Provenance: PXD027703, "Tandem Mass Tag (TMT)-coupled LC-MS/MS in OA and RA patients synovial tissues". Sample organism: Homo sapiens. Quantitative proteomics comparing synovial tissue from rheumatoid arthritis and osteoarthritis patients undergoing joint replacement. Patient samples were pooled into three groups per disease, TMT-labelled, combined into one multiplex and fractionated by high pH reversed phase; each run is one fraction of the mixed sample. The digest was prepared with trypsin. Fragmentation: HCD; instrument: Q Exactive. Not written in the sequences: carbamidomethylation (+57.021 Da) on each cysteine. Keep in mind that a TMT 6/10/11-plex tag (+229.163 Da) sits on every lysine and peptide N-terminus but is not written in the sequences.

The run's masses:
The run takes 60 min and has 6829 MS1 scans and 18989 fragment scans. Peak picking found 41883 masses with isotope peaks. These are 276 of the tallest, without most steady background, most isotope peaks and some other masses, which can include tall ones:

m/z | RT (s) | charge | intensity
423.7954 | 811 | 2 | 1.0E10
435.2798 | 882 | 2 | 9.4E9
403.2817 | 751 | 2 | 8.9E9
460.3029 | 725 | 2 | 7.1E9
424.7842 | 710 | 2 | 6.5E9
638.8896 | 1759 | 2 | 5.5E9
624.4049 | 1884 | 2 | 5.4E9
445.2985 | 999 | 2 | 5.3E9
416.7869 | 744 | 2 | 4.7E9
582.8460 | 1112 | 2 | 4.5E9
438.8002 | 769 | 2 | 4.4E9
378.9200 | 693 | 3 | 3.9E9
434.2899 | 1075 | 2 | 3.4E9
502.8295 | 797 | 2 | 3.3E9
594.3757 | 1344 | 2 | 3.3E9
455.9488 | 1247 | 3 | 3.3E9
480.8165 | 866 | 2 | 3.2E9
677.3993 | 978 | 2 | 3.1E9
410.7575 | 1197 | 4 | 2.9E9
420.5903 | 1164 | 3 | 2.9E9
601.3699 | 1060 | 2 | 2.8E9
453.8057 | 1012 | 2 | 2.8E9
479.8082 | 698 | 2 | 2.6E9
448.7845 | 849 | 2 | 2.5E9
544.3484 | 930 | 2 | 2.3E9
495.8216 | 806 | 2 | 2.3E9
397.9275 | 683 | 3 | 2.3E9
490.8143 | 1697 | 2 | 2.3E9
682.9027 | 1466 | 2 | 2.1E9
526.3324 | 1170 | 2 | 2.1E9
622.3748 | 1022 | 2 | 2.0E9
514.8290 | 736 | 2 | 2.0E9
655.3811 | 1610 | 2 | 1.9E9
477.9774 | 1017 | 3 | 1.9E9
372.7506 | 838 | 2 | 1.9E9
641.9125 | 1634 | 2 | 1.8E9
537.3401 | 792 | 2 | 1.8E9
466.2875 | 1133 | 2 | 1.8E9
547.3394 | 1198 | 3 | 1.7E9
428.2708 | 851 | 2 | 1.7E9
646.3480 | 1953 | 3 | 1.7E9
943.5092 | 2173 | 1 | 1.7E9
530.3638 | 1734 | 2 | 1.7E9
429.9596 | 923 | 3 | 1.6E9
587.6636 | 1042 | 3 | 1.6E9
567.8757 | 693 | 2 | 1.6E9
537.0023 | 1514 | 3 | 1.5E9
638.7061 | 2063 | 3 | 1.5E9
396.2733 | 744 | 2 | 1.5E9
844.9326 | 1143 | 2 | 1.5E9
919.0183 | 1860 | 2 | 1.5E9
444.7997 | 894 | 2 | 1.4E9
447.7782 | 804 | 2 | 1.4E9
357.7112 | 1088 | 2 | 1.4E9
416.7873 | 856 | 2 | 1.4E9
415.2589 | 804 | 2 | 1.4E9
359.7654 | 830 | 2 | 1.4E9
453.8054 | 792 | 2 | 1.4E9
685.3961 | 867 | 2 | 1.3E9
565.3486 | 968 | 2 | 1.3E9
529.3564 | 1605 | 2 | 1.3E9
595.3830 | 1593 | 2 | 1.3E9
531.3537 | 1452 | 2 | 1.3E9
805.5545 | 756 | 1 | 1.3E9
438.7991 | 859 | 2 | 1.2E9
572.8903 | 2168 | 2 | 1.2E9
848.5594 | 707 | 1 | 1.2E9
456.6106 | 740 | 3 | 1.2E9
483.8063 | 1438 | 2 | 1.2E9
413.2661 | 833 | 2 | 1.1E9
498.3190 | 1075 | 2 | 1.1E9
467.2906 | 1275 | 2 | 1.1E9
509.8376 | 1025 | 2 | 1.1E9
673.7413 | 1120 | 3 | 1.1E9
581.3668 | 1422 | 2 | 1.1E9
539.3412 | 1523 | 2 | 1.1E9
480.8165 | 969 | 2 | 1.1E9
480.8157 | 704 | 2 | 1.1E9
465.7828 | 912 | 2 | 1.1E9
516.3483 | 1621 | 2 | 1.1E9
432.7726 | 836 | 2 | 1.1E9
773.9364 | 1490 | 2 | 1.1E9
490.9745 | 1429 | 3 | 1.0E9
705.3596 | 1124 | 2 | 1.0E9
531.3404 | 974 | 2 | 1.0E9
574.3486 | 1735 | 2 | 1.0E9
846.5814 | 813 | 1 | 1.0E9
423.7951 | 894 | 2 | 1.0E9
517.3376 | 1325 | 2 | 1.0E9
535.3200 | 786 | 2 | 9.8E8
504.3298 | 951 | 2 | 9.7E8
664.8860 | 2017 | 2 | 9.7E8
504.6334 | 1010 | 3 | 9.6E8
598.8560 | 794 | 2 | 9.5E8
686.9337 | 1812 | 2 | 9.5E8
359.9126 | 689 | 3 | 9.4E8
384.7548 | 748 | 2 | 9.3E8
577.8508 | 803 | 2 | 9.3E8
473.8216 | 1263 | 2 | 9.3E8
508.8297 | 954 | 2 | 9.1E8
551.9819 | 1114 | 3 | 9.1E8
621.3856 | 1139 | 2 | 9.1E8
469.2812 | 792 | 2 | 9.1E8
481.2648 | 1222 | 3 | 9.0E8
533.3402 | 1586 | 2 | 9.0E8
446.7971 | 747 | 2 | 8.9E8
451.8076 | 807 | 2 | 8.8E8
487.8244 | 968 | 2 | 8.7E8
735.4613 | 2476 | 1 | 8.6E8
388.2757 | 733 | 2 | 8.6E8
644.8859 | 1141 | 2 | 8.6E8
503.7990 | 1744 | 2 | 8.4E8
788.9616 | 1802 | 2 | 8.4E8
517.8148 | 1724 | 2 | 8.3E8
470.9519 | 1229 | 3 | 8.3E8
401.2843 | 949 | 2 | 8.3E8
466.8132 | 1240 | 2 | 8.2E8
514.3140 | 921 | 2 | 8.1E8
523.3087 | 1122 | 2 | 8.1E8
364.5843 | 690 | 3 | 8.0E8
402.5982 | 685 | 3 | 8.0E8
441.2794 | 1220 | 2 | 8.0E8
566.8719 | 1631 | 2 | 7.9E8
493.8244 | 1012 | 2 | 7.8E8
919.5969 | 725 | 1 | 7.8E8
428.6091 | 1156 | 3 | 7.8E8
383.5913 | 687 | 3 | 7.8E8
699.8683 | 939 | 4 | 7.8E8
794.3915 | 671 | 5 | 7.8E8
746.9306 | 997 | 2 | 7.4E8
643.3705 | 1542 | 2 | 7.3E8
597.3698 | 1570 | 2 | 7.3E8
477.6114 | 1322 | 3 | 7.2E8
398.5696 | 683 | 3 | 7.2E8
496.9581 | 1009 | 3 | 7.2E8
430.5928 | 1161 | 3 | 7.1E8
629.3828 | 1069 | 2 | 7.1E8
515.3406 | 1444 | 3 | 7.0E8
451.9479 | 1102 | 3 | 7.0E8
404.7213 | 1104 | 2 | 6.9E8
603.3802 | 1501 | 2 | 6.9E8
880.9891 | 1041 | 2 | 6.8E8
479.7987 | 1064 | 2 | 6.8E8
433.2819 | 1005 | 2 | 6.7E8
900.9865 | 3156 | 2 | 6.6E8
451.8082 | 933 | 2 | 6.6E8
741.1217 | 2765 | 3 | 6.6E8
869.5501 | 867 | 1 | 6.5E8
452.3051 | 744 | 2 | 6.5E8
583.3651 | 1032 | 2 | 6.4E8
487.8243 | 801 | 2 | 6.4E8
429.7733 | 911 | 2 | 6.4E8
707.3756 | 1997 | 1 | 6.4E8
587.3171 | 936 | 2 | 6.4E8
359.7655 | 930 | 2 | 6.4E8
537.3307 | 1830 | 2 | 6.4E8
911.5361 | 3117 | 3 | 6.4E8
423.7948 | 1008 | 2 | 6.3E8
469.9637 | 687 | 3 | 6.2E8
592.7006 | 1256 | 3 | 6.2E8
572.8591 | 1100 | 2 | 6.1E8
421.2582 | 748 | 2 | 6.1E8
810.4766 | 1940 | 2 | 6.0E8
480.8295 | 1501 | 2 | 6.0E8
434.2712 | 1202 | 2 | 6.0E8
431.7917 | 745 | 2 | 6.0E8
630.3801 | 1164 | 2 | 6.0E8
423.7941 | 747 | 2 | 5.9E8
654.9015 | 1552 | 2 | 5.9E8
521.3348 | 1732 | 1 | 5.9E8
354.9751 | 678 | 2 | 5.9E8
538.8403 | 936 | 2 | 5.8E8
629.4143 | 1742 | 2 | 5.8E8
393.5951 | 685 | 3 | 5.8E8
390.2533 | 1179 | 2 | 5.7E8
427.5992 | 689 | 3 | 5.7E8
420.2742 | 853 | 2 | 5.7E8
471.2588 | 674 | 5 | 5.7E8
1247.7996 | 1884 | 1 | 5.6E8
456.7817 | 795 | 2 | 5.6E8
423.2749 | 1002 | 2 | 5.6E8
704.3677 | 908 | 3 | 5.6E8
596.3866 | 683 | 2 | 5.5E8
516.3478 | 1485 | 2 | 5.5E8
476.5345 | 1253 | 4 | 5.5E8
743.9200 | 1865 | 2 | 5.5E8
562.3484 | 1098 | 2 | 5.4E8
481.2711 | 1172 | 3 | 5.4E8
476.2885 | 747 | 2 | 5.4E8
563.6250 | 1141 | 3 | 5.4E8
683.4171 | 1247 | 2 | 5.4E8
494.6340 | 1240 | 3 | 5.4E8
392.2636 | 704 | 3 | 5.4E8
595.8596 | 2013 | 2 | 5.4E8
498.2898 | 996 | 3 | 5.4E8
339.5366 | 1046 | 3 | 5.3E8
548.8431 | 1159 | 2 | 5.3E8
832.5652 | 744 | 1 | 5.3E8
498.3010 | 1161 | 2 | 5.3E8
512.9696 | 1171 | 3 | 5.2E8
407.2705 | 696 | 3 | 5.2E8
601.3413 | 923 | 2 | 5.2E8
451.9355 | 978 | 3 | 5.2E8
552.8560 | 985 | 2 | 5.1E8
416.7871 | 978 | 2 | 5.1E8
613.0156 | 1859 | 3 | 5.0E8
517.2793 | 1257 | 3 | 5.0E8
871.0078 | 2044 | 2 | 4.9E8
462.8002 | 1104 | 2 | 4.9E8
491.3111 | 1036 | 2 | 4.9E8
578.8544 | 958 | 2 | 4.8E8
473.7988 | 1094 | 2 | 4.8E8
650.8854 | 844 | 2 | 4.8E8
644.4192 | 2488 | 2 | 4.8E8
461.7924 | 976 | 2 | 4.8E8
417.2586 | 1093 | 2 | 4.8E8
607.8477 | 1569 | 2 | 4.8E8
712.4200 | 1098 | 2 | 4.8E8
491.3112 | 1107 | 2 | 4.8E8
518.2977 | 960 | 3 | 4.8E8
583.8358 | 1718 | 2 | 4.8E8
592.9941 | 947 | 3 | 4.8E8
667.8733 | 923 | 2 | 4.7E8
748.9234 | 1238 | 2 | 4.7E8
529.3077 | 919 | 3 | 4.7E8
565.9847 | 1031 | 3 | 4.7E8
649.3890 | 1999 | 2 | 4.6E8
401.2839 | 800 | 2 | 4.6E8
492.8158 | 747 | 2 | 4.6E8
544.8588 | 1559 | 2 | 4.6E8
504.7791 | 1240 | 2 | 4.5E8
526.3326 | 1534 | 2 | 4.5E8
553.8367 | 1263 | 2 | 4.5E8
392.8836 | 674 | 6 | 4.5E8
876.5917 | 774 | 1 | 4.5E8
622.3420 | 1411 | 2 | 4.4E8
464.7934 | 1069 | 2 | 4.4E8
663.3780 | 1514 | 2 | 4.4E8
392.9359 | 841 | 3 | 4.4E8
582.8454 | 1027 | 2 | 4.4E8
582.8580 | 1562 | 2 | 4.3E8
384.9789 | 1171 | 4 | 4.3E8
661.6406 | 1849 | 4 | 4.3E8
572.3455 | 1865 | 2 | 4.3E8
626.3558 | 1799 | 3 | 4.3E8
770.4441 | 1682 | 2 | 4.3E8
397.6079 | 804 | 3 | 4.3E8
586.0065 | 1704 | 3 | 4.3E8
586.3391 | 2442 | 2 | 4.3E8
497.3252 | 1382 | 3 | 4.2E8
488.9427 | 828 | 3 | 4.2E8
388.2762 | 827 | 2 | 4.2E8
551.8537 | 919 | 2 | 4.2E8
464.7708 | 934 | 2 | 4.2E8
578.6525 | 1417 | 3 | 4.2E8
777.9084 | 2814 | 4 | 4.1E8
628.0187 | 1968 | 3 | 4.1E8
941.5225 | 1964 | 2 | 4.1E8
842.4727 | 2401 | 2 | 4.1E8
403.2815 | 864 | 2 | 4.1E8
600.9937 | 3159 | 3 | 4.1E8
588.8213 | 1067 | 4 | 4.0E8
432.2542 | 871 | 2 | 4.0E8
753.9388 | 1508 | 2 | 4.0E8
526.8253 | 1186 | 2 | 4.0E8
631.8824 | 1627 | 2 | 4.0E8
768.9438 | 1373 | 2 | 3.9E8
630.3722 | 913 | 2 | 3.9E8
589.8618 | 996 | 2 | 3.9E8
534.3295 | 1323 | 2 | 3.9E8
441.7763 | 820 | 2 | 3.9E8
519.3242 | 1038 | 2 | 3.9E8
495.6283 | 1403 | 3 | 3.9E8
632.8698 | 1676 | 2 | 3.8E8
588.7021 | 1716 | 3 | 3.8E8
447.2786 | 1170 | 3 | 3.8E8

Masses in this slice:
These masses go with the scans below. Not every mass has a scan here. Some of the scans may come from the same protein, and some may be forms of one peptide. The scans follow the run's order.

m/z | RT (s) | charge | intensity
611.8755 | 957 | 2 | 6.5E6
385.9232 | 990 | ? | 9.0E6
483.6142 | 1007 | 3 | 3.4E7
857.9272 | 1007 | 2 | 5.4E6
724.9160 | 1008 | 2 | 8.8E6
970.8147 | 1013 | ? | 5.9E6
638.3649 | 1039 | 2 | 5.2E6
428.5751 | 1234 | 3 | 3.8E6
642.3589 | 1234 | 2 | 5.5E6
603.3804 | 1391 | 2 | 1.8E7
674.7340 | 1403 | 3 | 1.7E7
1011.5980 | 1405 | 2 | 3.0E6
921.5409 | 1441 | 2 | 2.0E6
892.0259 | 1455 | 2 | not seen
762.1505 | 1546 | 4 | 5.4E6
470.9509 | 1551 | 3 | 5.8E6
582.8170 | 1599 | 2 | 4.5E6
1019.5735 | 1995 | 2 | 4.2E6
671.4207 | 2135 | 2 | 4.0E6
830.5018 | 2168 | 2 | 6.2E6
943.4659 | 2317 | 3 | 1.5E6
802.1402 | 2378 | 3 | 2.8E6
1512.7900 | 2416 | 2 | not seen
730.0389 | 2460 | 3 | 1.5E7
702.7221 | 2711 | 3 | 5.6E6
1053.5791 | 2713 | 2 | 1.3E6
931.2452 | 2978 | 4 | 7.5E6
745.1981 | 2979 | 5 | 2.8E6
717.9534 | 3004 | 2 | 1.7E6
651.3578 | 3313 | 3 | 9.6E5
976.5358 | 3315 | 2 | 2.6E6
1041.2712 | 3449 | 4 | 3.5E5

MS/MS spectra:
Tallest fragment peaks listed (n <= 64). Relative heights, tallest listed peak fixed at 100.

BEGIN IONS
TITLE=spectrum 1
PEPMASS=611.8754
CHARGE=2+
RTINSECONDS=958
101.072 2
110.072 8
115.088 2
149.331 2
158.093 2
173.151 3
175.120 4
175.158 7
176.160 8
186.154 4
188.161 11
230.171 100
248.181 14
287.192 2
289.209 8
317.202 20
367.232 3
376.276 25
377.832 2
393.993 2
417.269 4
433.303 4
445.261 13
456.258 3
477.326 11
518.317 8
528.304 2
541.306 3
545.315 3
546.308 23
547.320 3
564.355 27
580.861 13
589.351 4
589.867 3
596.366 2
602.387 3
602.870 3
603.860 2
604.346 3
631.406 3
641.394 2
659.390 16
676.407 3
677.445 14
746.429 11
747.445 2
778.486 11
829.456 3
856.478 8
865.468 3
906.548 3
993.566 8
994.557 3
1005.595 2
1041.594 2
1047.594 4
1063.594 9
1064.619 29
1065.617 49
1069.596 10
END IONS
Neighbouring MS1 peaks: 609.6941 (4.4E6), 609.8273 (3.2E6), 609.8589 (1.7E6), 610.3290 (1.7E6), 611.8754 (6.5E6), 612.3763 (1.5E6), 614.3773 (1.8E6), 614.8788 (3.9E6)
Fragment matches: imm(Q) (101.072) | tag ion (230.171) | a(1) (289.209) | b(1) (317.202) | y(1) (376.276) | a(2) (417.269) | b(2) (445.261) | y(2) (477.326) | a(3) (518.317) | b(3)-H2O (528.304) | b(3) (546.308) | y(3) (564.355) | precursor-H2O²⁺ (602.870) | b(4) (659.390) | y(4) (677.445) | b(5) (746.429) | y(5) (778.486) | b(6)-H2O (829.456) | y(6) (906.548)
Sequence: SQTISTK (0.99)
Source protein: Matrix-remodeling-associated protein 5 (MXRA5, Q9NR99)

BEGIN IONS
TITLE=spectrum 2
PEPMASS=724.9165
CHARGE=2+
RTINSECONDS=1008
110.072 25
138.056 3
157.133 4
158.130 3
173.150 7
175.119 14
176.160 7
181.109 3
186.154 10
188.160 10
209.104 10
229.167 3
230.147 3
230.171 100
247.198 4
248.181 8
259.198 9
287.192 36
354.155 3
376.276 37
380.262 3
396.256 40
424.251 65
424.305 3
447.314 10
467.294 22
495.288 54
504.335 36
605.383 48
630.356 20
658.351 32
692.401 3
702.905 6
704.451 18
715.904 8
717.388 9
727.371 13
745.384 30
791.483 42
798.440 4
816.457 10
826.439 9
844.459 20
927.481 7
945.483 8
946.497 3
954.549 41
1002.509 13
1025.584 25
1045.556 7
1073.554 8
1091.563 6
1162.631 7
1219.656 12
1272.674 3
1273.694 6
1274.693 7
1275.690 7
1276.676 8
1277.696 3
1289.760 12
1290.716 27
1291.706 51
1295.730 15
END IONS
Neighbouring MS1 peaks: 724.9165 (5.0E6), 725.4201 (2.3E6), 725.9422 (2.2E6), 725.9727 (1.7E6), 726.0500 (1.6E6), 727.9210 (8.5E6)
Fragment matches: imm(H) (110.072) | int(HA-CO) (181.109) | int(HA) (209.104) | tag ion (230.171) | a(1) (259.198) | b(1) (287.192) | y(1) (376.276) | a(2) (396.256) | b(2) (424.251) | y(2) (447.314) | a(3) (467.294) | b(3) (495.288) | y(3) (504.335) | y(4) (605.383) | a(4) (630.356) | b(4) (658.351) | y(5) (704.451) | a(5) (717.388) | b(5)-H2O (727.371) | b(5) (745.384) | y(6) (791.483) | a(6) (816.457) | b(6)-H2O (826.439) | b(6) (844.459) | b(7)-H2O (927.481) | y(7) (954.549) | y(8) (1025.584) | b(9) (1073.554)
Sequence: GHAYSVTGAK (0.99)
Source protein: Calpain-1 catalytic subunit (CAPN1, P07384)

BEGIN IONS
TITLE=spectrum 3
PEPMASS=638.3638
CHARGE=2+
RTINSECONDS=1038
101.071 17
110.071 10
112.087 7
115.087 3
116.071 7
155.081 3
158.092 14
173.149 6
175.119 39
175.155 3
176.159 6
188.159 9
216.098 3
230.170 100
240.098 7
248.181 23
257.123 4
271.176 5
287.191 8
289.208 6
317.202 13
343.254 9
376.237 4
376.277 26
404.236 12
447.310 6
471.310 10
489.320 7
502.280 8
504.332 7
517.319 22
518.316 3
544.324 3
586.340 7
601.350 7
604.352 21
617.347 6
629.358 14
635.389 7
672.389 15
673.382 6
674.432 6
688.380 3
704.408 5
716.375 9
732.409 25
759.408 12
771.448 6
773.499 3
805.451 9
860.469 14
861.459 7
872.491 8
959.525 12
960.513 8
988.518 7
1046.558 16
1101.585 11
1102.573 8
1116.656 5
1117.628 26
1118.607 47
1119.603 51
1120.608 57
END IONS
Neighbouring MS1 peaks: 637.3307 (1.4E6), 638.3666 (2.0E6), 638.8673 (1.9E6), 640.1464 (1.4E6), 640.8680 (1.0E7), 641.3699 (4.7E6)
Fragment matches: imm(Q) (101.071) | imm(R-NH3) (112.087) | y(1)-NH3 (158.092) | y(1) (175.119) | tag ion (230.170) | y(2)-NH3 (271.176) | a(1) (289.208) | b(1) (317.202) | a(2) (376.237) | b(2) (404.236) | a(3) (489.320) | b(3) (517.319) | y(4) (544.324) | b(4)-H2O (586.340) | b(4) (604.352) | precursor-H2O²⁺ (629.358) | y(5) (672.389) | b(5) (732.409) | y(6) (759.408) | b(6) (860.469) | y(7) (872.491) | y(8) (959.525) | b(7) (988.518)
Sequence: SSLSQQQLR (0.99)
Source protein: Chondroitin sulfate proteoglycan 4 (CSPG4, Q6UVK1)

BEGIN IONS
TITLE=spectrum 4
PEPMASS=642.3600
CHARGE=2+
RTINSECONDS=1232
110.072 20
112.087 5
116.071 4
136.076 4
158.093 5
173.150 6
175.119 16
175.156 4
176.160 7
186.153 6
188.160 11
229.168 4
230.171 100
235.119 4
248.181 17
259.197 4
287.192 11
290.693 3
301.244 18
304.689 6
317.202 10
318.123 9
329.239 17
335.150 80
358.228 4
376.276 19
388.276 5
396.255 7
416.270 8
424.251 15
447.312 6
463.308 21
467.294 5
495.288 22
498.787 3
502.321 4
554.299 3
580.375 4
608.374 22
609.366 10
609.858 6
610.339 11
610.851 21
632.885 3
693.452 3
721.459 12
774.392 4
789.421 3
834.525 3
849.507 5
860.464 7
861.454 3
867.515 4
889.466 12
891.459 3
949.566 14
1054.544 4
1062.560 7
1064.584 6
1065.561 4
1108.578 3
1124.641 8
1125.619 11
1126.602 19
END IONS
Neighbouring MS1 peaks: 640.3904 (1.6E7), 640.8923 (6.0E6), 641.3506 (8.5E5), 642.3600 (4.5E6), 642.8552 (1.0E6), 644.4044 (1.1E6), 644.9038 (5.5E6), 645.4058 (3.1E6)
Fragment matches: imm(H) (110.072) | imm(R-NH3) (112.087) | y(1)-NH3 (158.093) | y(1) (175.119) | tag ion (230.171) | a(1) (259.197) | b(1) (287.192) | b(4)²⁺ (304.689) | y(2)-NH3 (318.123) | y(2) (335.150) | a(2) (396.255) | b(2) (424.251) | a(3) (467.294) | b(3) (495.288) | a(4) (580.375) | b(4) (608.374) | b(5) (721.459) | y(6) (789.421) | y(7) (860.464) | b(7) (949.566)
Sequence: GHALLIDCR (0.99)
Source protein: Galactokinase (GALK1, P51570)

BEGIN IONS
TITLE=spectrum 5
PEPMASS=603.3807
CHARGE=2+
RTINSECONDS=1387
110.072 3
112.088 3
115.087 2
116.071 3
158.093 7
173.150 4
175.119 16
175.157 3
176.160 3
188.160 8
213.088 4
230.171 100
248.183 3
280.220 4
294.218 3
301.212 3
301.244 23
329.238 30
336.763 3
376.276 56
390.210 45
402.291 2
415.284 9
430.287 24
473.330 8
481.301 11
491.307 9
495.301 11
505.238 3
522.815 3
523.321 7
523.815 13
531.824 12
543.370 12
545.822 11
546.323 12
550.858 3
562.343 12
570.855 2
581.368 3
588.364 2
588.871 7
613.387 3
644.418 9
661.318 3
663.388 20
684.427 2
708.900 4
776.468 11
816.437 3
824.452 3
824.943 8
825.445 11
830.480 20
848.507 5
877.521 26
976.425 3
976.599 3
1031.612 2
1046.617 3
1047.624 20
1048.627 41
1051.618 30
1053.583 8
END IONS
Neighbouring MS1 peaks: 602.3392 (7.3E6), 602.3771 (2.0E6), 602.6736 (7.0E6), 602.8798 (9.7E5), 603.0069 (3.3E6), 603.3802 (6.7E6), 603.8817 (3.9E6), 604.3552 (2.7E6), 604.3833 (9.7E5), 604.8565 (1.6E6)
Fragment matches: tag ion (230.171) | a(1) (301.244) | b(1) (329.238) | y(1) (376.276) | a(2) (402.291) | b(2) (430.287) | y(2) (491.307) | b(3) (543.370) | y(3) (562.343) | b(4) (644.418) | y(4) (663.388) | y(5) (776.468) | b(6) (830.480) | y(6) (877.521)
Sequence: VTITADK (0.50) or VTLTADK (0.50)
These differ only by I and L, which have the same mass.
Source protein: Immunoglobulin heavy variable 1-69 (IGHV1-69, P01742) (or a close relative)

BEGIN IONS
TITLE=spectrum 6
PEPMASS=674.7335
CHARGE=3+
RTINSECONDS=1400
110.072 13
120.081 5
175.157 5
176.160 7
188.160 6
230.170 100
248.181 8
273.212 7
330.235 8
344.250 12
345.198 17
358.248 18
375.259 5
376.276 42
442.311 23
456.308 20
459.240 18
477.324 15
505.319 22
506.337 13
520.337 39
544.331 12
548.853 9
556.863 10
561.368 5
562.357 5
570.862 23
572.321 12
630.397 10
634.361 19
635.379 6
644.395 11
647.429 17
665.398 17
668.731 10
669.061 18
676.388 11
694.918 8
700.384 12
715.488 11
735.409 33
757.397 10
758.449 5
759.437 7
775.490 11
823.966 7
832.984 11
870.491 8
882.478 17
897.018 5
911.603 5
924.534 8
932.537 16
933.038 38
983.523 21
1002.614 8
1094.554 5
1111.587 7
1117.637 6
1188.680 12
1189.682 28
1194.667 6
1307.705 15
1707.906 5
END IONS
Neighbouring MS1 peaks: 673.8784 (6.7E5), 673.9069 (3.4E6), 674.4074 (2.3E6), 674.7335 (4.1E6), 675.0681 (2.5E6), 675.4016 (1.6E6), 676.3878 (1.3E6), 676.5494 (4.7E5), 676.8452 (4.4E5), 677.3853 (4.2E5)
Fragment matches: imm(F) (120.081) | tag ion (230.170) | a(1) (330.235) | b(2)²⁺ (358.248) | y(1) (376.276) | b(4)²⁺ (456.308) | y(2) (505.319) | b(5)²⁺ (520.337) | b(6)²⁺ (570.862) | y(3) (634.361) | b(7)²⁺ (644.395) | precursor-H2O³⁺ (668.731) | precursor-NH3³⁺ (669.061) | b(8)²⁺ (694.918) | b(2) (715.488) | y(4) (735.409) | b(9)²⁺ (759.437) | b(10)²⁺ (823.966) | y(10)²⁺ (832.984) | y(5) (882.478) | b(4) (911.603) | y(6) (983.523) | y(7)-NH3 (1094.554) | y(7) (1111.587) | y(9) (1307.705)
Sequence: QKPVQTFTEEK (0.99)
Source protein: Tropomodulin-3 (TMOD3, Q9NYL9)

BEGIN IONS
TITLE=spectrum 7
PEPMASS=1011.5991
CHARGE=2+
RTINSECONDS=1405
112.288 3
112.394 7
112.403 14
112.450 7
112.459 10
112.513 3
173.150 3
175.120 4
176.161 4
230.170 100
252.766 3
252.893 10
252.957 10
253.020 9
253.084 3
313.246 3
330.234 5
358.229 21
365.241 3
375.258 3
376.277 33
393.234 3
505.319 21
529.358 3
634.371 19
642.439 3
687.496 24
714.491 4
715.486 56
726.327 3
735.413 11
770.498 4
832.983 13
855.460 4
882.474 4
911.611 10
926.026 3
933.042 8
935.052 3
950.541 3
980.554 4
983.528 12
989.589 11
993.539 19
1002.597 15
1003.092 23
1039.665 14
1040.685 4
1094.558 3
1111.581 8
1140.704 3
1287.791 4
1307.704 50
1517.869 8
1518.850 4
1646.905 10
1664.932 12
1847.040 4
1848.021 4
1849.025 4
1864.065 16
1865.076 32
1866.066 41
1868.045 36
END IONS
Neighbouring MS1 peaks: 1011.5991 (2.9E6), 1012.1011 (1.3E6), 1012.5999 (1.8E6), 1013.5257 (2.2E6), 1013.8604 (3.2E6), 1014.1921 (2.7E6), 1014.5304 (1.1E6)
The same neutral mass as scan 6, in a different charge state and at about the same time. Shared peaks include that scan's y(2), y(3), y(4), y(5), y(6), y(7), y(9) and y(10)²⁺.
Fragment matches: tag ion (230.170) | a(1) (330.234) | b(1) (358.229) | y(1) (376.277) | y(2) (505.319) | y(3) (634.371) | a(2) (687.496) | b(2) (715.486) | y(4) (735.413) | y(10)²⁺ (832.983) | y(5) (882.474) | b(4) (911.611) | y(6) (983.528) | precursor-H2O²⁺ (1002.597) | precursor-NH3²⁺ (1003.092) | b(5) (1039.665) | y(7)-NH3 (1094.558) | y(7) (1111.581) | b(6) (1140.704) | b(7) (1287.791) | y(9) (1307.704) | b(9) (1517.869) | b(10) (1646.905) | y(10) (1664.932)
Sequence: QKPVQTFTEEK (0.99)
Source protein: Tropomodulin-3 (TMOD3, Q9NYL9)

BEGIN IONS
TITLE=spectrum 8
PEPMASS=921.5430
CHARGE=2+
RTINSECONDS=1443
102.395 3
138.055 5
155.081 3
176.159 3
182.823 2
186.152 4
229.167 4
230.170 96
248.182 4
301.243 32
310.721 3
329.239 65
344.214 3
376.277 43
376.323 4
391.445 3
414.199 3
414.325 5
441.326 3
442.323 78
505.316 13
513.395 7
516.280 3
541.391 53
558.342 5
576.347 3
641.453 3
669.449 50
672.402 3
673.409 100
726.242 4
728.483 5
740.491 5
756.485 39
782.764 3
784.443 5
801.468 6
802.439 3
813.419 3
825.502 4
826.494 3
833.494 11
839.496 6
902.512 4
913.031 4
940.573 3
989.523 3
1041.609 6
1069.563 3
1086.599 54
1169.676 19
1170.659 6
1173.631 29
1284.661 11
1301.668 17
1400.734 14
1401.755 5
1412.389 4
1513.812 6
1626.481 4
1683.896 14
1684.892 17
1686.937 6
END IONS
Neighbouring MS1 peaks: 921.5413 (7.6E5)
Fragment matches: tag ion (230.170) | a(1) (301.243) | b(1) (329.239) | y(1) (376.277) | int(PSTQ) (414.199) | a(2) (414.325) | b(2) (442.323) | y(2) (505.316) | a(3) (513.395) | b(3) (541.391) | y(3)-H2O (558.342) | y(3) (576.347) | a(4) (641.453) | b(4) (669.449) | y(4) (673.409) | a(5) (728.483) | b(5) (756.485) | y(5)-NH3 (784.443) | y(5) (801.468) | y(6) (902.512) | precursor-NH3²⁺ (913.031) | b(7) (940.573) | b(8) (1041.609) | y(8)-NH3 (1069.563) | y(8) (1086.599) | b(9) (1169.676) | y(9) (1173.631) | y(10)-NH3 (1284.661) | y(10) (1301.668) | y(11) (1400.734)
Sequence: VLVQSPSTQPAEK (0.99)
Source protein: Matrix-remodeling-associated protein 5 (MXRA5, Q9NR99)

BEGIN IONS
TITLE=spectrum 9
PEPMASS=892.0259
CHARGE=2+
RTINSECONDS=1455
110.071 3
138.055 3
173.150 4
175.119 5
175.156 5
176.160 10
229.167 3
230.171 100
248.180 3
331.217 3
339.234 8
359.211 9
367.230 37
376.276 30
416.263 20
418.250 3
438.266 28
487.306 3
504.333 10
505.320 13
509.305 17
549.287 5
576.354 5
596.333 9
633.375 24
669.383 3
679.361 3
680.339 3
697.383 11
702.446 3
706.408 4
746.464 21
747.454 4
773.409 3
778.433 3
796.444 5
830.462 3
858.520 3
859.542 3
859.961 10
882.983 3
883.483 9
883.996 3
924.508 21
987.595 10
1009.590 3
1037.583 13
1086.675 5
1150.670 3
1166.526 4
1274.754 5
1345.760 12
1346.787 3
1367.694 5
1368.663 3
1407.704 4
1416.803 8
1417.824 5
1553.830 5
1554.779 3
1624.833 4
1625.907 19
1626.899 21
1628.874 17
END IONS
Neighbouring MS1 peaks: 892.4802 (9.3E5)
Fragment matches: imm(H) (110.071) | tag ion (230.171) | a(1) (339.234) | b(1) (367.230) | y(1) (376.276) | b(2) (438.266) | y(2)-H2O (487.306) | y(2) (505.320) | b(3) (509.305) | y(3) (576.354) | b(4) (596.333) | y(4) (633.375) | a(5) (669.383) | b(5)-H2O (679.361) | b(5) (697.383) | y(5) (746.464) | b(6)-H2O (778.433) | b(6) (796.444) | y(6) (859.542) | b(7) (924.508) | y(7) (987.595) | b(8) (1037.583) | y(8) (1086.675) | b(9) (1150.670) | y(10) (1274.754) | y(12) (1416.803)
Sequence: HAASTVQILGAEK (0.99)
Source protein: Nucleolar protein 58 (NOP58, Q9Y2X3)

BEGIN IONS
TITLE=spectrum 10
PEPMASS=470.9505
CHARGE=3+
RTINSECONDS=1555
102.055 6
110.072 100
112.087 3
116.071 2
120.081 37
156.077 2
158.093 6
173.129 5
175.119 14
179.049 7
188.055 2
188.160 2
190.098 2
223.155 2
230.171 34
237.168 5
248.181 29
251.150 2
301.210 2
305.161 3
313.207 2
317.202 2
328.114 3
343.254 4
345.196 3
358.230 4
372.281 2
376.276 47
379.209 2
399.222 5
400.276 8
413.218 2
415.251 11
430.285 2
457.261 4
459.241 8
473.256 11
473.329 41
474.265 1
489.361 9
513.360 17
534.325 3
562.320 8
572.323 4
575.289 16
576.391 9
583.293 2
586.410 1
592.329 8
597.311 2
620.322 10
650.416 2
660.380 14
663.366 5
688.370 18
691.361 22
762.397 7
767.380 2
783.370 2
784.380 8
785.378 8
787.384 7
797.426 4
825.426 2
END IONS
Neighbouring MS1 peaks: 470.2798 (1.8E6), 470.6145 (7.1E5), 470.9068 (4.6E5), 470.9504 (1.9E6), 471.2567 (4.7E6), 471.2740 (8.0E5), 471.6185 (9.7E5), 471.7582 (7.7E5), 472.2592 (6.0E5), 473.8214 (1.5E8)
Fragment matches: imm(E) (102.055) | imm(H) (110.072) | tag ion (230.171) | y(2)²⁺ (237.168) | b(1) (317.202) | y(1) (376.276) | b(5)²⁺ (413.218) | b(2) (430.285) | y(2) (473.329) | y(3) (586.410) | a(4) (660.380) | b(4) (688.370) | b(5) (825.426)
Sequence: SIEEHLPK (0.98)
Source protein: Protein dispatched homolog 1 (DISP1, Q96F81)

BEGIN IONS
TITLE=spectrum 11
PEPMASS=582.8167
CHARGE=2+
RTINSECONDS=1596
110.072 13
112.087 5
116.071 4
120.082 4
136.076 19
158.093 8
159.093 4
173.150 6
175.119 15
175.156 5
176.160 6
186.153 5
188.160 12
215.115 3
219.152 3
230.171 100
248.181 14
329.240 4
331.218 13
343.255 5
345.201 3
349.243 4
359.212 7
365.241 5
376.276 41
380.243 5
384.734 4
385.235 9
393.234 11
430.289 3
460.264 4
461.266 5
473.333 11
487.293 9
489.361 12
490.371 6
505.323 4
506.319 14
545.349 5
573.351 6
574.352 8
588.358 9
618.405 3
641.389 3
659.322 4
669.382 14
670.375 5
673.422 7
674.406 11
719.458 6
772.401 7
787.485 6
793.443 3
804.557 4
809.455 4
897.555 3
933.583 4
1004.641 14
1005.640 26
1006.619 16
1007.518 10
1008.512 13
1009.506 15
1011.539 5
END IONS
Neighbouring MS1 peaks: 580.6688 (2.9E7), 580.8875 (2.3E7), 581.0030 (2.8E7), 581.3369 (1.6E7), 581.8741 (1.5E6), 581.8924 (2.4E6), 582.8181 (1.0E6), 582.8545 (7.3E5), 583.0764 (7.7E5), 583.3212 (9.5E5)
Fragment matches: imm(R-NH3) (112.087) | imm(Y) (136.076) | y(1)-NH3 (158.093) | y(1) (175.119) | y(2)-NH3 (215.115) | tag ion (230.171) | a(1) (365.241) | b(1) (393.234) | b(2) (506.319) | a(3) (641.389) | y(5) (659.322) | b(3) (669.382) | y(6) (772.401)
Sequence: YLYYTGR (0.90)
Source protein: 26S proteasome non-ATPase regulatory subunit 3 (PSMD3, O43242)

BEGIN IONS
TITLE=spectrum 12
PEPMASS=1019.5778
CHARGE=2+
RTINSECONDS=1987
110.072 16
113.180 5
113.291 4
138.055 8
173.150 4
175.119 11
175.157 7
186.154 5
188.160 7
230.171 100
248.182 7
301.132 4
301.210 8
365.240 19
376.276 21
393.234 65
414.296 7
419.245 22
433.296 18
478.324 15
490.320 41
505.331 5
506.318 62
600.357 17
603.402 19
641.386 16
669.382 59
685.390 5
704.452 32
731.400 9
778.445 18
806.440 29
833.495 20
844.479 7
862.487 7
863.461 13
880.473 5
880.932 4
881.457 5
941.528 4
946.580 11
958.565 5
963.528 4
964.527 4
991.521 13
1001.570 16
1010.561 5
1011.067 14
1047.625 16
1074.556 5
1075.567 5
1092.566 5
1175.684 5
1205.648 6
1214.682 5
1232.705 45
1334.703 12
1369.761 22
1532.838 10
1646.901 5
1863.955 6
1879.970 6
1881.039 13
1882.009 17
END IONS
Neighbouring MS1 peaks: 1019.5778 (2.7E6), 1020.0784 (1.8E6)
Fragment matches: imm(H) (110.072) | tag ion (230.171) | int(YH) (301.132) | a(1) (365.240) | y(1) (376.276) | b(1) (393.234) | y(2) (433.296) | a(2) (478.324) | y(3) (490.320) | b(2) (506.318) | y(4) (603.402) | a(3) (641.386) | b(3) (669.382) | y(11)²⁺ (685.390) | y(5) (704.452) | a(4) (778.445) | b(4) (806.440) | y(6) (833.495) | b(5) (863.461) | y(7) (946.580) | a(6) (963.528) | a(6) iso1 (964.527) | b(6) (991.521) | precursor-H2O²⁺ (1010.561) | precursor-NH3²⁺ (1011.067) | y(8) (1047.625) | b(7)-H2O (1074.556) | b(7)-H2O iso1 (1075.567) | b(7) (1092.566) | y(9) (1175.684) | b(8) (1205.648) | y(10)-H2O (1214.682) | y(10) (1232.705) | b(9) (1334.703) | y(11) (1369.761) | y(12) (1532.838)
Sequence: YLYHGQTLETLGGK (0.99)
Source protein: Transforming growth factor-beta-induced protein ig-h3 (TGFBI, Q15582)

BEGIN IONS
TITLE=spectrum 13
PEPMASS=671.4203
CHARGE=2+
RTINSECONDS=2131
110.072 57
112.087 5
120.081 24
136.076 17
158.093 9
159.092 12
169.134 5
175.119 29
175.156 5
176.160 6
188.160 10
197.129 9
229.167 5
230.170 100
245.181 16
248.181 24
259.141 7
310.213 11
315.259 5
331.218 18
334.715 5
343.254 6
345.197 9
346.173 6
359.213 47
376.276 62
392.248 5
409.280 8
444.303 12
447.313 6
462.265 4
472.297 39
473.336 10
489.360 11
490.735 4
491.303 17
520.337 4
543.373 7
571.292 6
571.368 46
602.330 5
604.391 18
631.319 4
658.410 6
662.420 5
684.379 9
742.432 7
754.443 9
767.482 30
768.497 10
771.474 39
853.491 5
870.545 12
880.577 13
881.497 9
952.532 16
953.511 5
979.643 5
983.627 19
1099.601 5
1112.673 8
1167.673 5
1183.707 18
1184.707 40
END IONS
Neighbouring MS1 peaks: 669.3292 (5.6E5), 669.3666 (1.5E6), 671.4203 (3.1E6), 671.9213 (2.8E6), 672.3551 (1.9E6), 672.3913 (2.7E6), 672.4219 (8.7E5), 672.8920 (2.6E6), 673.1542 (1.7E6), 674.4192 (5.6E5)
Fragment matches: imm(R-NH3) (112.087) | y(1)-NH3 (158.093) | y(1) (175.119) | tag ion (230.170) | y(2)-NH3 (259.141) | int(IVP) (310.213) | a(1) (331.218) | y(3)-NH3 (346.173) | b(1) (359.213) | int(IVPV) (409.280) | a(2) (444.303) | y(4) (462.265) | b(2) (472.297) | a(3) (543.373) | b(3) (571.368) | precursor-H2O²⁺ (662.420) | y(7)-NH3 (754.443) | b(5) (767.482) | y(7) (771.474) | y(8) (870.545) | b(6) (880.577) | b(7) (979.643) | y(9) (983.627)
Sequence: EIVPVLVSTR (0.99)
Source protein: Acetyl-CoA acetyltransferase, cytosolic (ACAT2, Q9BWD1)

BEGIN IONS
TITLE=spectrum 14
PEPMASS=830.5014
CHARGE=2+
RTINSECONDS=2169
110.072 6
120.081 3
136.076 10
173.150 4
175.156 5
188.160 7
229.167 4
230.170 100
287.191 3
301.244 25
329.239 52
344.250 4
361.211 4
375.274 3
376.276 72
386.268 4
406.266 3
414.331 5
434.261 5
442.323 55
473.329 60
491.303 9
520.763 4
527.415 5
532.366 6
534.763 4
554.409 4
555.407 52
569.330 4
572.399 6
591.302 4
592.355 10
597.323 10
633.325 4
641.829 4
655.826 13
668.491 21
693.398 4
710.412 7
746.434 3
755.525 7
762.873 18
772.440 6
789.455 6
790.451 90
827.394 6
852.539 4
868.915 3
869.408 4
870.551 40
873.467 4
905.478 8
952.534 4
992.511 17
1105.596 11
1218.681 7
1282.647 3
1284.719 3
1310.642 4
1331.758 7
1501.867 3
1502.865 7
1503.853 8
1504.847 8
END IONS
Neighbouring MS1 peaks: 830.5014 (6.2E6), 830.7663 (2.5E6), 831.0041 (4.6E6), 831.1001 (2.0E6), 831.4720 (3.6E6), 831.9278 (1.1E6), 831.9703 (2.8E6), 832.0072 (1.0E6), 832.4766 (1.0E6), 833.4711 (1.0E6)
Fragment matches: tag ion (230.170) | a(1) (301.244) | b(1) (329.239) | y(1) (376.276) | a(2) (414.331) | b(2) (442.323) | y(2) (491.303) | a(3) (527.415) | b(3) (555.407) | y(3) (592.355) | b(4) (668.491) | y(4) (693.398) | b(5) (755.525) | y(5)-H2O (772.440) | y(5) (790.451) | b(6)-H2O (852.539) | b(6) (870.551) | y(6) (905.478) | y(7) (992.511) | y(8) (1105.596) | y(9) (1218.681) | b(10) (1284.719) | y(10) (1331.758)
Sequence: VLLISDPTTDK (0.99)
Source protein: Insulin-degrading enzyme (IDE, P14735)
Further peaks fit a co-eluting peptide: GFYIYQEGVK, 2+, precursor 831.47. Ions: b(2) (434.261) | y(3) (532.366) | b(3) (597.323) | b(4) (710.412) | b(5) (873.467) | y(6) (952.534)

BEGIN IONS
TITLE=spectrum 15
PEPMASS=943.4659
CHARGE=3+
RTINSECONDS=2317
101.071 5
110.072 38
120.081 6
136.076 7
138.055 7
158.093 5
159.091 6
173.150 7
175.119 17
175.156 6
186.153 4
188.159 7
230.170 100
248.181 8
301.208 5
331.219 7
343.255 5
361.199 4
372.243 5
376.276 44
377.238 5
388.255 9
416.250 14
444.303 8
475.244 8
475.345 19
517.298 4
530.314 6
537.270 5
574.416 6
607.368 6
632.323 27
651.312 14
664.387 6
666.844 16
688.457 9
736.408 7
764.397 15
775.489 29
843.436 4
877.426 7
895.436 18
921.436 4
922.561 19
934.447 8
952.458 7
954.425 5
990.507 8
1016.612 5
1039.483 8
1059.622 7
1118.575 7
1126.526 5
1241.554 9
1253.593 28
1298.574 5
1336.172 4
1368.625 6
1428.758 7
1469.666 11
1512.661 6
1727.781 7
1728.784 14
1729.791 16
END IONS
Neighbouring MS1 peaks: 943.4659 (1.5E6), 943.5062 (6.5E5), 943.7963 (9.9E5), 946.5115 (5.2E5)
Fragment matches: imm(Q) (101.071) | imm(H) (110.072) | imm(F) (120.081) | tag ion (230.170) | y(1) (376.276) | b(1) (377.238) | y(2) (475.345) | y(7)²⁺ (530.314) | b(2) (537.270) | y(3) (574.416) | b(3) (651.312) | y(4) (688.457) | b(4) (764.397) | y(5) (775.489) | b(5)-H2O (877.426) | b(5) (895.436) | y(6) (922.561) | b(6)-H2O (934.447) | b(6) (952.458) | b(7) (1039.483) | y(7) (1059.622) | b(8) (1126.526) | b(9) (1241.554) | b(10) (1298.574) | b(12) (1512.661)
Sequence: FCNIMGSSN[Deamidated]GVDQEHFSNVVK (0.98)
Source protein: Tropomodulin-3 (TMOD3, Q9NYL9)

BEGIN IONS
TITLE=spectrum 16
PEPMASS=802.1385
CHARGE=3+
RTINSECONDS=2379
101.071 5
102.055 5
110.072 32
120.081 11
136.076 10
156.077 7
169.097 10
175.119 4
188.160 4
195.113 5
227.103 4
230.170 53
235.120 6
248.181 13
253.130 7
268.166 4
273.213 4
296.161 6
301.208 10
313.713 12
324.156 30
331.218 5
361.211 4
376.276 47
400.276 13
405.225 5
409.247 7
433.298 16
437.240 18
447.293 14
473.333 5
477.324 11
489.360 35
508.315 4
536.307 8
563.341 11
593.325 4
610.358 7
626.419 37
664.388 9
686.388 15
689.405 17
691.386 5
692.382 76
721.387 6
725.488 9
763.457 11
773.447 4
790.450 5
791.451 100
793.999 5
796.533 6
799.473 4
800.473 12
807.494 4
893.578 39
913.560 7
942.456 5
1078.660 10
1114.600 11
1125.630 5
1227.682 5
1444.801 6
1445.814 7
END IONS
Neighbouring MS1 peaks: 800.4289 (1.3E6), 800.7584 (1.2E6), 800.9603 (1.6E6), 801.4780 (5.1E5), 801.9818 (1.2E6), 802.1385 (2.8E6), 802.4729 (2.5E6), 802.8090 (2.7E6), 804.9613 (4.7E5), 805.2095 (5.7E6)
Fragment matches: imm(Q) (101.071) | imm(E) (102.055) | imm(H) (110.072) | imm(Y) (136.076) | int(PA) (169.097) | int(PP) (195.113) | int(PE) (227.103) | tag ion (230.170) | int(PAV) (268.166) | a(1) (273.213) | b(1) (301.208) | y(3)²⁺ (313.713) | int(PPE) (324.156) | y(1) (376.276) | b(2) (400.276) | int(PAVH) (405.225) | int(PPEL) (437.240) | y(6)²⁺ (447.293) | y(2) (489.360) | int(PPELV) (536.307) | b(3) (563.341) | y(3) (626.419) | a(4) (664.388) | b(4) (692.382) | y(4) (725.488) | a(5) (763.457) | b(5)-H2O (773.447) | b(5) (791.451) | y(5) (796.533) | y(6) (893.578) | y(8) (1078.660) | b(8) (1114.600) | b(9) (1227.682)
Sequence: AVYEVPPELVGQPAVHLK (0.99)
Source protein: Calpain-1 catalytic subunit (CAPN1, P07384)

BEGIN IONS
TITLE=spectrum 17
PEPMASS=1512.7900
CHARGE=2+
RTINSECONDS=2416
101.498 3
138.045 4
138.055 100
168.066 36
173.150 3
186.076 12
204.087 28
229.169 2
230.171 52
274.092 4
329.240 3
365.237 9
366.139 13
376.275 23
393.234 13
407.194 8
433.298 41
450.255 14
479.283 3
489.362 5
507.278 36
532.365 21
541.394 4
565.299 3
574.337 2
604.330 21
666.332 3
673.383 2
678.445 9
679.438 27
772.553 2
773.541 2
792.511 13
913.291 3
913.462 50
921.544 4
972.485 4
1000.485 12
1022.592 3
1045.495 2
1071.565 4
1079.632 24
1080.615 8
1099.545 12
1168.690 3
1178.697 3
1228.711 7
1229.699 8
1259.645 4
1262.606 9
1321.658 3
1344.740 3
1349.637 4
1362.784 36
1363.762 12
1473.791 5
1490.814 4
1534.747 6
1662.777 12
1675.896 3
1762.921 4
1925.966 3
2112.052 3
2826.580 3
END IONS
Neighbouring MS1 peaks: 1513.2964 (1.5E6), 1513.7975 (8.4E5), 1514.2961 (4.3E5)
Fragment matches: tag ion (230.171) | a(1) (365.237) | y(1) (376.275) | b(1) (393.234) | int(PPPD) (407.194) | y(2) (433.298) | b(2) (450.255) | a(3) (479.283) | b(3) (507.278) | y(3) (532.365) | b(4) (604.330) | y(4) (679.438) | y(5) (792.511) | b(7) (913.462) | y(6) (921.544) | b(8) (1000.485) | y(7) (1022.592) | a(9) (1071.565) | y(8) (1079.632) | b(9) (1099.545) | y(9) (1178.697) | y(22)²⁺ (1259.645) | b(10) (1262.606) | a(11) (1321.658) | b(11) (1349.637) | y(11) (1362.784) | y(12)-NH3 (1473.791) | y(12) (1490.814) | b(13) (1534.747) | b(14) (1662.777) | y(14) (1675.896) | y(15) (1762.921)
Sequence: YGGPPPDSVYSGQQPSVGTEIFVGK (0.99)
Source protein: Heterogeneous nuclear ribonucleoprotein Q (SYNCRIP, O60506)

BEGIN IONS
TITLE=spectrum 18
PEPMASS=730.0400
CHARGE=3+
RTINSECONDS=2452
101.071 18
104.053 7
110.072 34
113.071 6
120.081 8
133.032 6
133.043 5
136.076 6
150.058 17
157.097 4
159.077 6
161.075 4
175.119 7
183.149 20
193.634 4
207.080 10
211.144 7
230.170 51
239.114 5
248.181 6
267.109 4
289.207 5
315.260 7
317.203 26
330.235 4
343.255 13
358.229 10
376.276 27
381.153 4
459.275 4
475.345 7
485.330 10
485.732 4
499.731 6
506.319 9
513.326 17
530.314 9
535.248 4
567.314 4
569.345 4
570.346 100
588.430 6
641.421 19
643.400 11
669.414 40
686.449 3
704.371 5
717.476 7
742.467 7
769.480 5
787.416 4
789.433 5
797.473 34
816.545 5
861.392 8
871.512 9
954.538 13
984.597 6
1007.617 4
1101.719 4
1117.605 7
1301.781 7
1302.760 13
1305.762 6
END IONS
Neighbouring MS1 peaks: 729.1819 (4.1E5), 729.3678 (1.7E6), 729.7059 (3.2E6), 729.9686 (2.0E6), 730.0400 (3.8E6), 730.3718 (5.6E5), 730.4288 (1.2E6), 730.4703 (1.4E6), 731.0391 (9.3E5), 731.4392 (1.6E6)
Fragment matches: imm(Q) (101.071) | imm(H) (110.072) | tag ion (230.170) | a(1) (330.235) | b(1) (358.229) | y(1) (376.276) | b(6)²⁺ (499.731) | b(7)²⁺ (535.248) | b(5) (861.392)
Sequence: QDWSDHAIWWEQK via the M+1 peak (0.30) or SQCHLSPISRSCTRNR (0.10)
More than one sequence is compatible with the scan.
Source protein: Fermitin family homolog 3 (FERMT3, Q86UX7), if the peptide is right

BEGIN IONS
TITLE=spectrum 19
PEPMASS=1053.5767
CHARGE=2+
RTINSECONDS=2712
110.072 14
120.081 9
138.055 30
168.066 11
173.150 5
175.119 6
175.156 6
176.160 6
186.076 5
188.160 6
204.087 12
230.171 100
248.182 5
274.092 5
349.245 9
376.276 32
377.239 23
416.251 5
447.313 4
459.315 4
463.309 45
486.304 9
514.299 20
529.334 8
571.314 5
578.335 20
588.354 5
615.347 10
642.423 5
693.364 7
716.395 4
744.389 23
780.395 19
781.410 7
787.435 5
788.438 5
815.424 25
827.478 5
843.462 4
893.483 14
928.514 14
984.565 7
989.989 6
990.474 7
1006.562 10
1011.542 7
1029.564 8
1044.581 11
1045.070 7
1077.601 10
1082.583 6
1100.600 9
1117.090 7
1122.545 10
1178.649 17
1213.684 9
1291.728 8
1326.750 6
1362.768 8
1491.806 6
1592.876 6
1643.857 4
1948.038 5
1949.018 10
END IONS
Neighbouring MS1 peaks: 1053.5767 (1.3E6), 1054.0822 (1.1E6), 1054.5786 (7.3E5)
Fragment matches: imm(H) (110.072) | imm(F) (120.081) | tag ion (230.171) | a(1) (349.245) | y(1) (376.276) | b(1) (377.239) | y(2) (463.309) | a(2) (486.304) | b(2) (514.299) | y(3) (578.335) | b(3) (615.347) | y(4) (693.364) | a(4) (716.395) | b(4) (744.389) | y(5) (780.395) | a(5) (787.435) | b(5) (815.424) | y(6) (893.483) | b(6) (928.514) | y(7) (1006.562) | b(7)-H2O (1011.542) | b(7) (1029.564) | precursor-H2O²⁺ (1044.581) | precursor-NH3²⁺ (1045.070) | y(8) (1077.601) | b(8)-H2O (1082.583) | b(8) (1100.600) | y(9) (1178.649) | b(9) (1213.684) | y(10) (1291.728) | b(10) (1326.750) | y(11) (1362.768) | y(12) (1491.806) | y(13) (1592.876) | b(13) (1643.857)
Sequence: FHTEALTALLSDDSK (0.99)
Source protein: Eukaryotic peptide chain release factor subunit 1 (ETF1, P62495)

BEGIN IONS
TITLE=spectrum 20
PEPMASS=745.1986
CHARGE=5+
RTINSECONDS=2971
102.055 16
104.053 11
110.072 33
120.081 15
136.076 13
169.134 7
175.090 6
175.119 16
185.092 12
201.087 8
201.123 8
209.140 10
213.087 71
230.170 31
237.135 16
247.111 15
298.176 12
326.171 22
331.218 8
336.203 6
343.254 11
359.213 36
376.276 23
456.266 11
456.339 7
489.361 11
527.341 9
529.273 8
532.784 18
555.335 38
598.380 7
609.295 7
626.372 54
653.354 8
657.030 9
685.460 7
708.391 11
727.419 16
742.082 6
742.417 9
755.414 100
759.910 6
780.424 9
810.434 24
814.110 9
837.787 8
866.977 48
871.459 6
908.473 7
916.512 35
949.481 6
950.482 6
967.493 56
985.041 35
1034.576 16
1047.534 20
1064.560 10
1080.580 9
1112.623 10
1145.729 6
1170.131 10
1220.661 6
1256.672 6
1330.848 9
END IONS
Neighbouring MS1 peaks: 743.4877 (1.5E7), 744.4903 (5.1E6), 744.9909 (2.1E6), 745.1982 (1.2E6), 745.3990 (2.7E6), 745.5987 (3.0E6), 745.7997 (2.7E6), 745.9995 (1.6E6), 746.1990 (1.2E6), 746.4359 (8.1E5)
Fragment matches: imm(E) (102.055) | imm(M) (104.053) | imm(H) (110.072) | y(1) (175.119) | int(PD-CO) (185.092) | int(AE) (201.087) | int(VH-CO) (209.140) | int(PD) (213.087) | tag ion (230.170) | int(VH) (237.135) | int(PDI) (326.171) | a(1) (331.218) | int(VVH) (336.203) | b(1) (359.213) | b(2) (456.266) | a(3) (527.341) | y(4) (529.273) | y(9)²⁺ (532.784) | b(3) (555.335) | a(4) (598.380) | b(4) (626.372) | y(11)²⁺ (653.354) | y(17)³⁺ (657.030) | a(5) (727.419) | y(20)³⁺ (742.082) | y(20)³⁺ iso1 (742.417) | b(5) (755.414) | y(13)²⁺ (759.910) | y(21)³⁺ (780.424) | y(14)²⁺ (810.434) | y(22)³⁺ (814.110) | y(23)³⁺ (837.787) | y(15)²⁺ (866.977) | y(16)²⁺ (916.512) | b(7)-H2O (949.481) | y(8)-NH3 (950.482) | b(7) (967.493) | y(17)²⁺ (985.041) | y(18)²⁺ (1034.576) | y(9)-NH3 (1047.534) | y(9) (1064.560) | b(8) (1080.580) | y(20)²⁺ (1112.623) | y(21)²⁺ (1170.131) | y(22)²⁺ (1220.661) | b(22)-H2O²⁺ (1256.672)
Sequence: EPVAEPDIMATN[Deamidated]GVVHVITNVLQPPANRPQER (0.95)
Source protein: Transforming growth factor-beta-induced protein ig-h3 (TGFBI, Q15582)

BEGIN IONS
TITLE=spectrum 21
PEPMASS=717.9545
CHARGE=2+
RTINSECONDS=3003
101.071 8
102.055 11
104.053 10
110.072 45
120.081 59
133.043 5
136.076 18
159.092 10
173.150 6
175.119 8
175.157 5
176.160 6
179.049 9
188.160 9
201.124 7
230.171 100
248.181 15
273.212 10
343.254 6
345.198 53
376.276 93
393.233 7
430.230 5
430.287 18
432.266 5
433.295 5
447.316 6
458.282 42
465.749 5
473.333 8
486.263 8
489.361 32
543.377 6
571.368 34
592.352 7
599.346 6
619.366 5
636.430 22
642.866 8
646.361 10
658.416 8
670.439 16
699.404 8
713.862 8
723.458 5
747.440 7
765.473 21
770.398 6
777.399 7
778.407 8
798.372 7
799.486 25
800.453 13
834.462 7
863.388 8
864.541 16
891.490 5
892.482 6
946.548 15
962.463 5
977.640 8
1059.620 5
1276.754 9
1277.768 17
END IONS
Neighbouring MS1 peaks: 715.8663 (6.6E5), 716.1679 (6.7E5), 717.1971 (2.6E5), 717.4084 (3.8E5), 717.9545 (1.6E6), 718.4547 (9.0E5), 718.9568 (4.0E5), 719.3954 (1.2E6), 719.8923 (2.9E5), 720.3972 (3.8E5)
Fragment matches: imm(E) (102.055) | imm(F) (120.081) | tag ion (230.171) | b(1) (345.198) | y(1) (376.276) | a(2) (430.287) | b(2) (458.282) | y(2) (489.361) | a(3) (543.377) | b(3) (571.368) | y(3) (636.430) | b(4) (670.439) | y(4) (765.473) | y(5) (864.541) | b(6) (946.548)
Sequence: DIIVEFIK (0.99)
Source protein: Pre-mRNA-splicing factor 38A (PRPF38A, Q8NAV1)

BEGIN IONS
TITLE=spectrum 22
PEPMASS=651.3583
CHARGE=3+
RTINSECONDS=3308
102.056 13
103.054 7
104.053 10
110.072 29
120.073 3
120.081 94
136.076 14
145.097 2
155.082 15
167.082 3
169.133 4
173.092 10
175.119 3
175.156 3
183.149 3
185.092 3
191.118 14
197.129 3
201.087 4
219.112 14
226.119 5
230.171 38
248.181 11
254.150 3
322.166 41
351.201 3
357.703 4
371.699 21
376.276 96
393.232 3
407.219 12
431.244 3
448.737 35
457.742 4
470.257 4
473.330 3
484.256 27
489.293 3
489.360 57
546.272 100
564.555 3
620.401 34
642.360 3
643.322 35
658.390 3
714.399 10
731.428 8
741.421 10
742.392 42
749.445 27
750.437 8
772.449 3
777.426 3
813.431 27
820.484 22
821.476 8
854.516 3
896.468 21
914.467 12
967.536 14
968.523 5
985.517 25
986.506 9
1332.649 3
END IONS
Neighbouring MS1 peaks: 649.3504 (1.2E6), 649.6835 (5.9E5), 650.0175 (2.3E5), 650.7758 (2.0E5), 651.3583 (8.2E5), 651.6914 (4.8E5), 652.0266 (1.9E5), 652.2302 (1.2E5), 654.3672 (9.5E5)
Fragment matches: imm(E) (102.056) | imm(M) (104.053) | imm(F) (120.081) | int(AT-CO) (145.097) | int(AT-H2O) (155.082) | int(PV-CO) (169.133) | int(AT) (173.092) | int(AF-CO) (191.118) | int(PV) (197.129) | int(AE) (201.087) | int(AF) (219.112) | tag ion (230.171) | y(1) (376.276) | b(2) (431.244) | y(2) (489.360) | b(3) (546.272) | y(3) (620.401) | b(4) (643.322) | a(5) (714.399) | y(4)-H2O (731.428) | b(5) (742.392) | y(4) (749.445) | b(6) (813.431) | y(5) (820.484) | b(7)-H2O (896.468) | b(7) (914.467) | y(6) (967.536) | b(8) (985.517) | b(11) (1332.649)
Sequence: SNDPVATAFAEMLK (0.99)
Source protein: Tropomodulin-3 (TMOD3, Q9NYL9)

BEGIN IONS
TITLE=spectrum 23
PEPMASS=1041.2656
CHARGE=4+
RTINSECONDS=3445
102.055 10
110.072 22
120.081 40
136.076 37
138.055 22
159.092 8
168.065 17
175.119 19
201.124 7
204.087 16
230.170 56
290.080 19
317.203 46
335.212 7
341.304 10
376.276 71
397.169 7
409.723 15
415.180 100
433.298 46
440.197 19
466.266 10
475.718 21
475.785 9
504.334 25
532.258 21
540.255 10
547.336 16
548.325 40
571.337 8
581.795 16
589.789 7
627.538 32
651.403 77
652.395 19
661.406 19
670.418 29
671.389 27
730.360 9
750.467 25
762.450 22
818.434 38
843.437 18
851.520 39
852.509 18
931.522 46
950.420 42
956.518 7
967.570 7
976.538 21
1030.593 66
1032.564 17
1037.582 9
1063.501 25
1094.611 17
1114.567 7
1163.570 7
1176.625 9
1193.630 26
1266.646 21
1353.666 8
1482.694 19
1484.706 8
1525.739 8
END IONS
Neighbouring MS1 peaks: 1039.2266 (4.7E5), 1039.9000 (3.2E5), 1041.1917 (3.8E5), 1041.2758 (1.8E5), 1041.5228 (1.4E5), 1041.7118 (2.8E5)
Fragment matches: imm(E) (102.055) | tag ion (230.170) | b(1) (317.203) | y(1) (376.276) | y(2) (433.298) | y(3) (548.325) | y(4) (661.406) | y(5) (762.450) | b(7) (950.420) | b(8) (1063.501) | y(9)-H2O (1176.625)
Sequence: SAMCAEAIVAGLSVETLEGTTLEVGCSGDM[Oxidation]LTIN[Deamidated]GK via the M+2 peak (0.60)
Source protein: Transforming growth factor-beta-induced protein ig-h3 (TGFBI, Q15582), if the peptide is right

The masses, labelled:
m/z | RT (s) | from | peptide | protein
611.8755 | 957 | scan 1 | SQTISTK | MXRA5
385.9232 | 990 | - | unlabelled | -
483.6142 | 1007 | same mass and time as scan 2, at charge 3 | GHAYSVTGAK | CAPN1
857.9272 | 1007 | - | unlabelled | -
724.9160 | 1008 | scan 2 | GHAYSVTGAK | CAPN1
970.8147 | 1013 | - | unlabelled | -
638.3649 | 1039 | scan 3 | SSLSQQQLR | CSPG4
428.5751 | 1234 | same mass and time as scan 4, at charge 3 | GHALLIDCR | GALK1
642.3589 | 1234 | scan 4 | GHALLIDCR | GALK1
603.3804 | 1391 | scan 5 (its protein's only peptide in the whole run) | VTITADK (I or L uncertain) | IGHV1-69 (or a close relative) (rests on one peptide)
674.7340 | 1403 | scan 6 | QKPVQTFTEEK | TMOD3
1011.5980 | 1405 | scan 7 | QKPVQTFTEEK | TMOD3
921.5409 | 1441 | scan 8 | VLVQSPSTQPAEK | MXRA5
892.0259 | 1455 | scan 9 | HAASTVQILGAEK | NOP58
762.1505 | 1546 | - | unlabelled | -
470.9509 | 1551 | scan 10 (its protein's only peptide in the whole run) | SIEEHLPK | DISP1 (rests on one peptide)
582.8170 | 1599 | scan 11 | YLYYTGR | PSMD3
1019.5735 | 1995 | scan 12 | YLYHGQTLETLGGK | TGFBI
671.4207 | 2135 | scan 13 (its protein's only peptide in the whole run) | EIVPVLVSTR | ACAT2 (rests on one peptide)
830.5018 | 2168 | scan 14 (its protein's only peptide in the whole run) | VLLISDPTTDK | IDE (rests on one peptide)
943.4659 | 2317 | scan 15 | FCNIMGSSN[Deamidated]GVDQEHFSNVVK | TMOD3
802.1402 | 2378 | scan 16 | AVYEVPPELVGQPAVHLK | CAPN1
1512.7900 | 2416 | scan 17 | YGGPPPDSVYSGQQPSVGTEIFVGK | SYNCRIP
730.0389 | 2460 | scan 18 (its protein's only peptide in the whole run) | QDWSDHAIWWEQK via the M+1 peak (only a guess) | FERMT3, if the peptide is right (rests on one peptide)
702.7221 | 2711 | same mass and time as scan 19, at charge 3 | FHTEALTALLSDDSK | ETF1
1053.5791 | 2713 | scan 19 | FHTEALTALLSDDSK | ETF1
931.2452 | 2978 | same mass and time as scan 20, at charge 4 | EPVAEPDIMATN[Deamidated]GVVHVITNVLQPPANRPQER | TGFBI
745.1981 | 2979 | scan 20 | EPVAEPDIMATN[Deamidated]GVVHVITNVLQPPANRPQER | TGFBI
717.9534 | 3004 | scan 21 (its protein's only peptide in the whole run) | DIIVEFIK | PRPF38A (rests on one peptide)
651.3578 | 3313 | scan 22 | SNDPVATAFAEMLK | TMOD3
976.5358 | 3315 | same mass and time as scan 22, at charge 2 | SNDPVATAFAEMLK | TMOD3
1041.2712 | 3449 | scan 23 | SAMCAEAIVAGLSVETLEGTTLEVGCSGDM[Oxidation]LTIN[Deamidated]GK via the M+2 peak (uncertain) | TGFBI, if the peptide is right

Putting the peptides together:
- Scans 1 and 8: 2 peptides of Matrix-remodeling-associated protein 5 (MXRA5, Q9NR99). These scans cover residues 460-466 and 570-582 of its 2828 residues.
- Scans 2 and 16: 2 peptides of Calpain-1 catalytic subunit (CAPN1, P07384). These scans cover residues 271-280 and 444-461 of its 714 residues.
- Scans 6, 7, 15 and 22: 3 peptides of Tropomodulin-3 (TMOD3, Q9NYL9). These scans cover residues 102-112, 149-169 and 239-252 of its 352 residues.
- Scans 12 and 20: 2 peptides of Transforming growth factor-beta-induced protein ig-h3 (TGFBI, Q15582). These scans cover residues 448-461 and 611-642 of its 683 residues. Scan 23 may belong here too.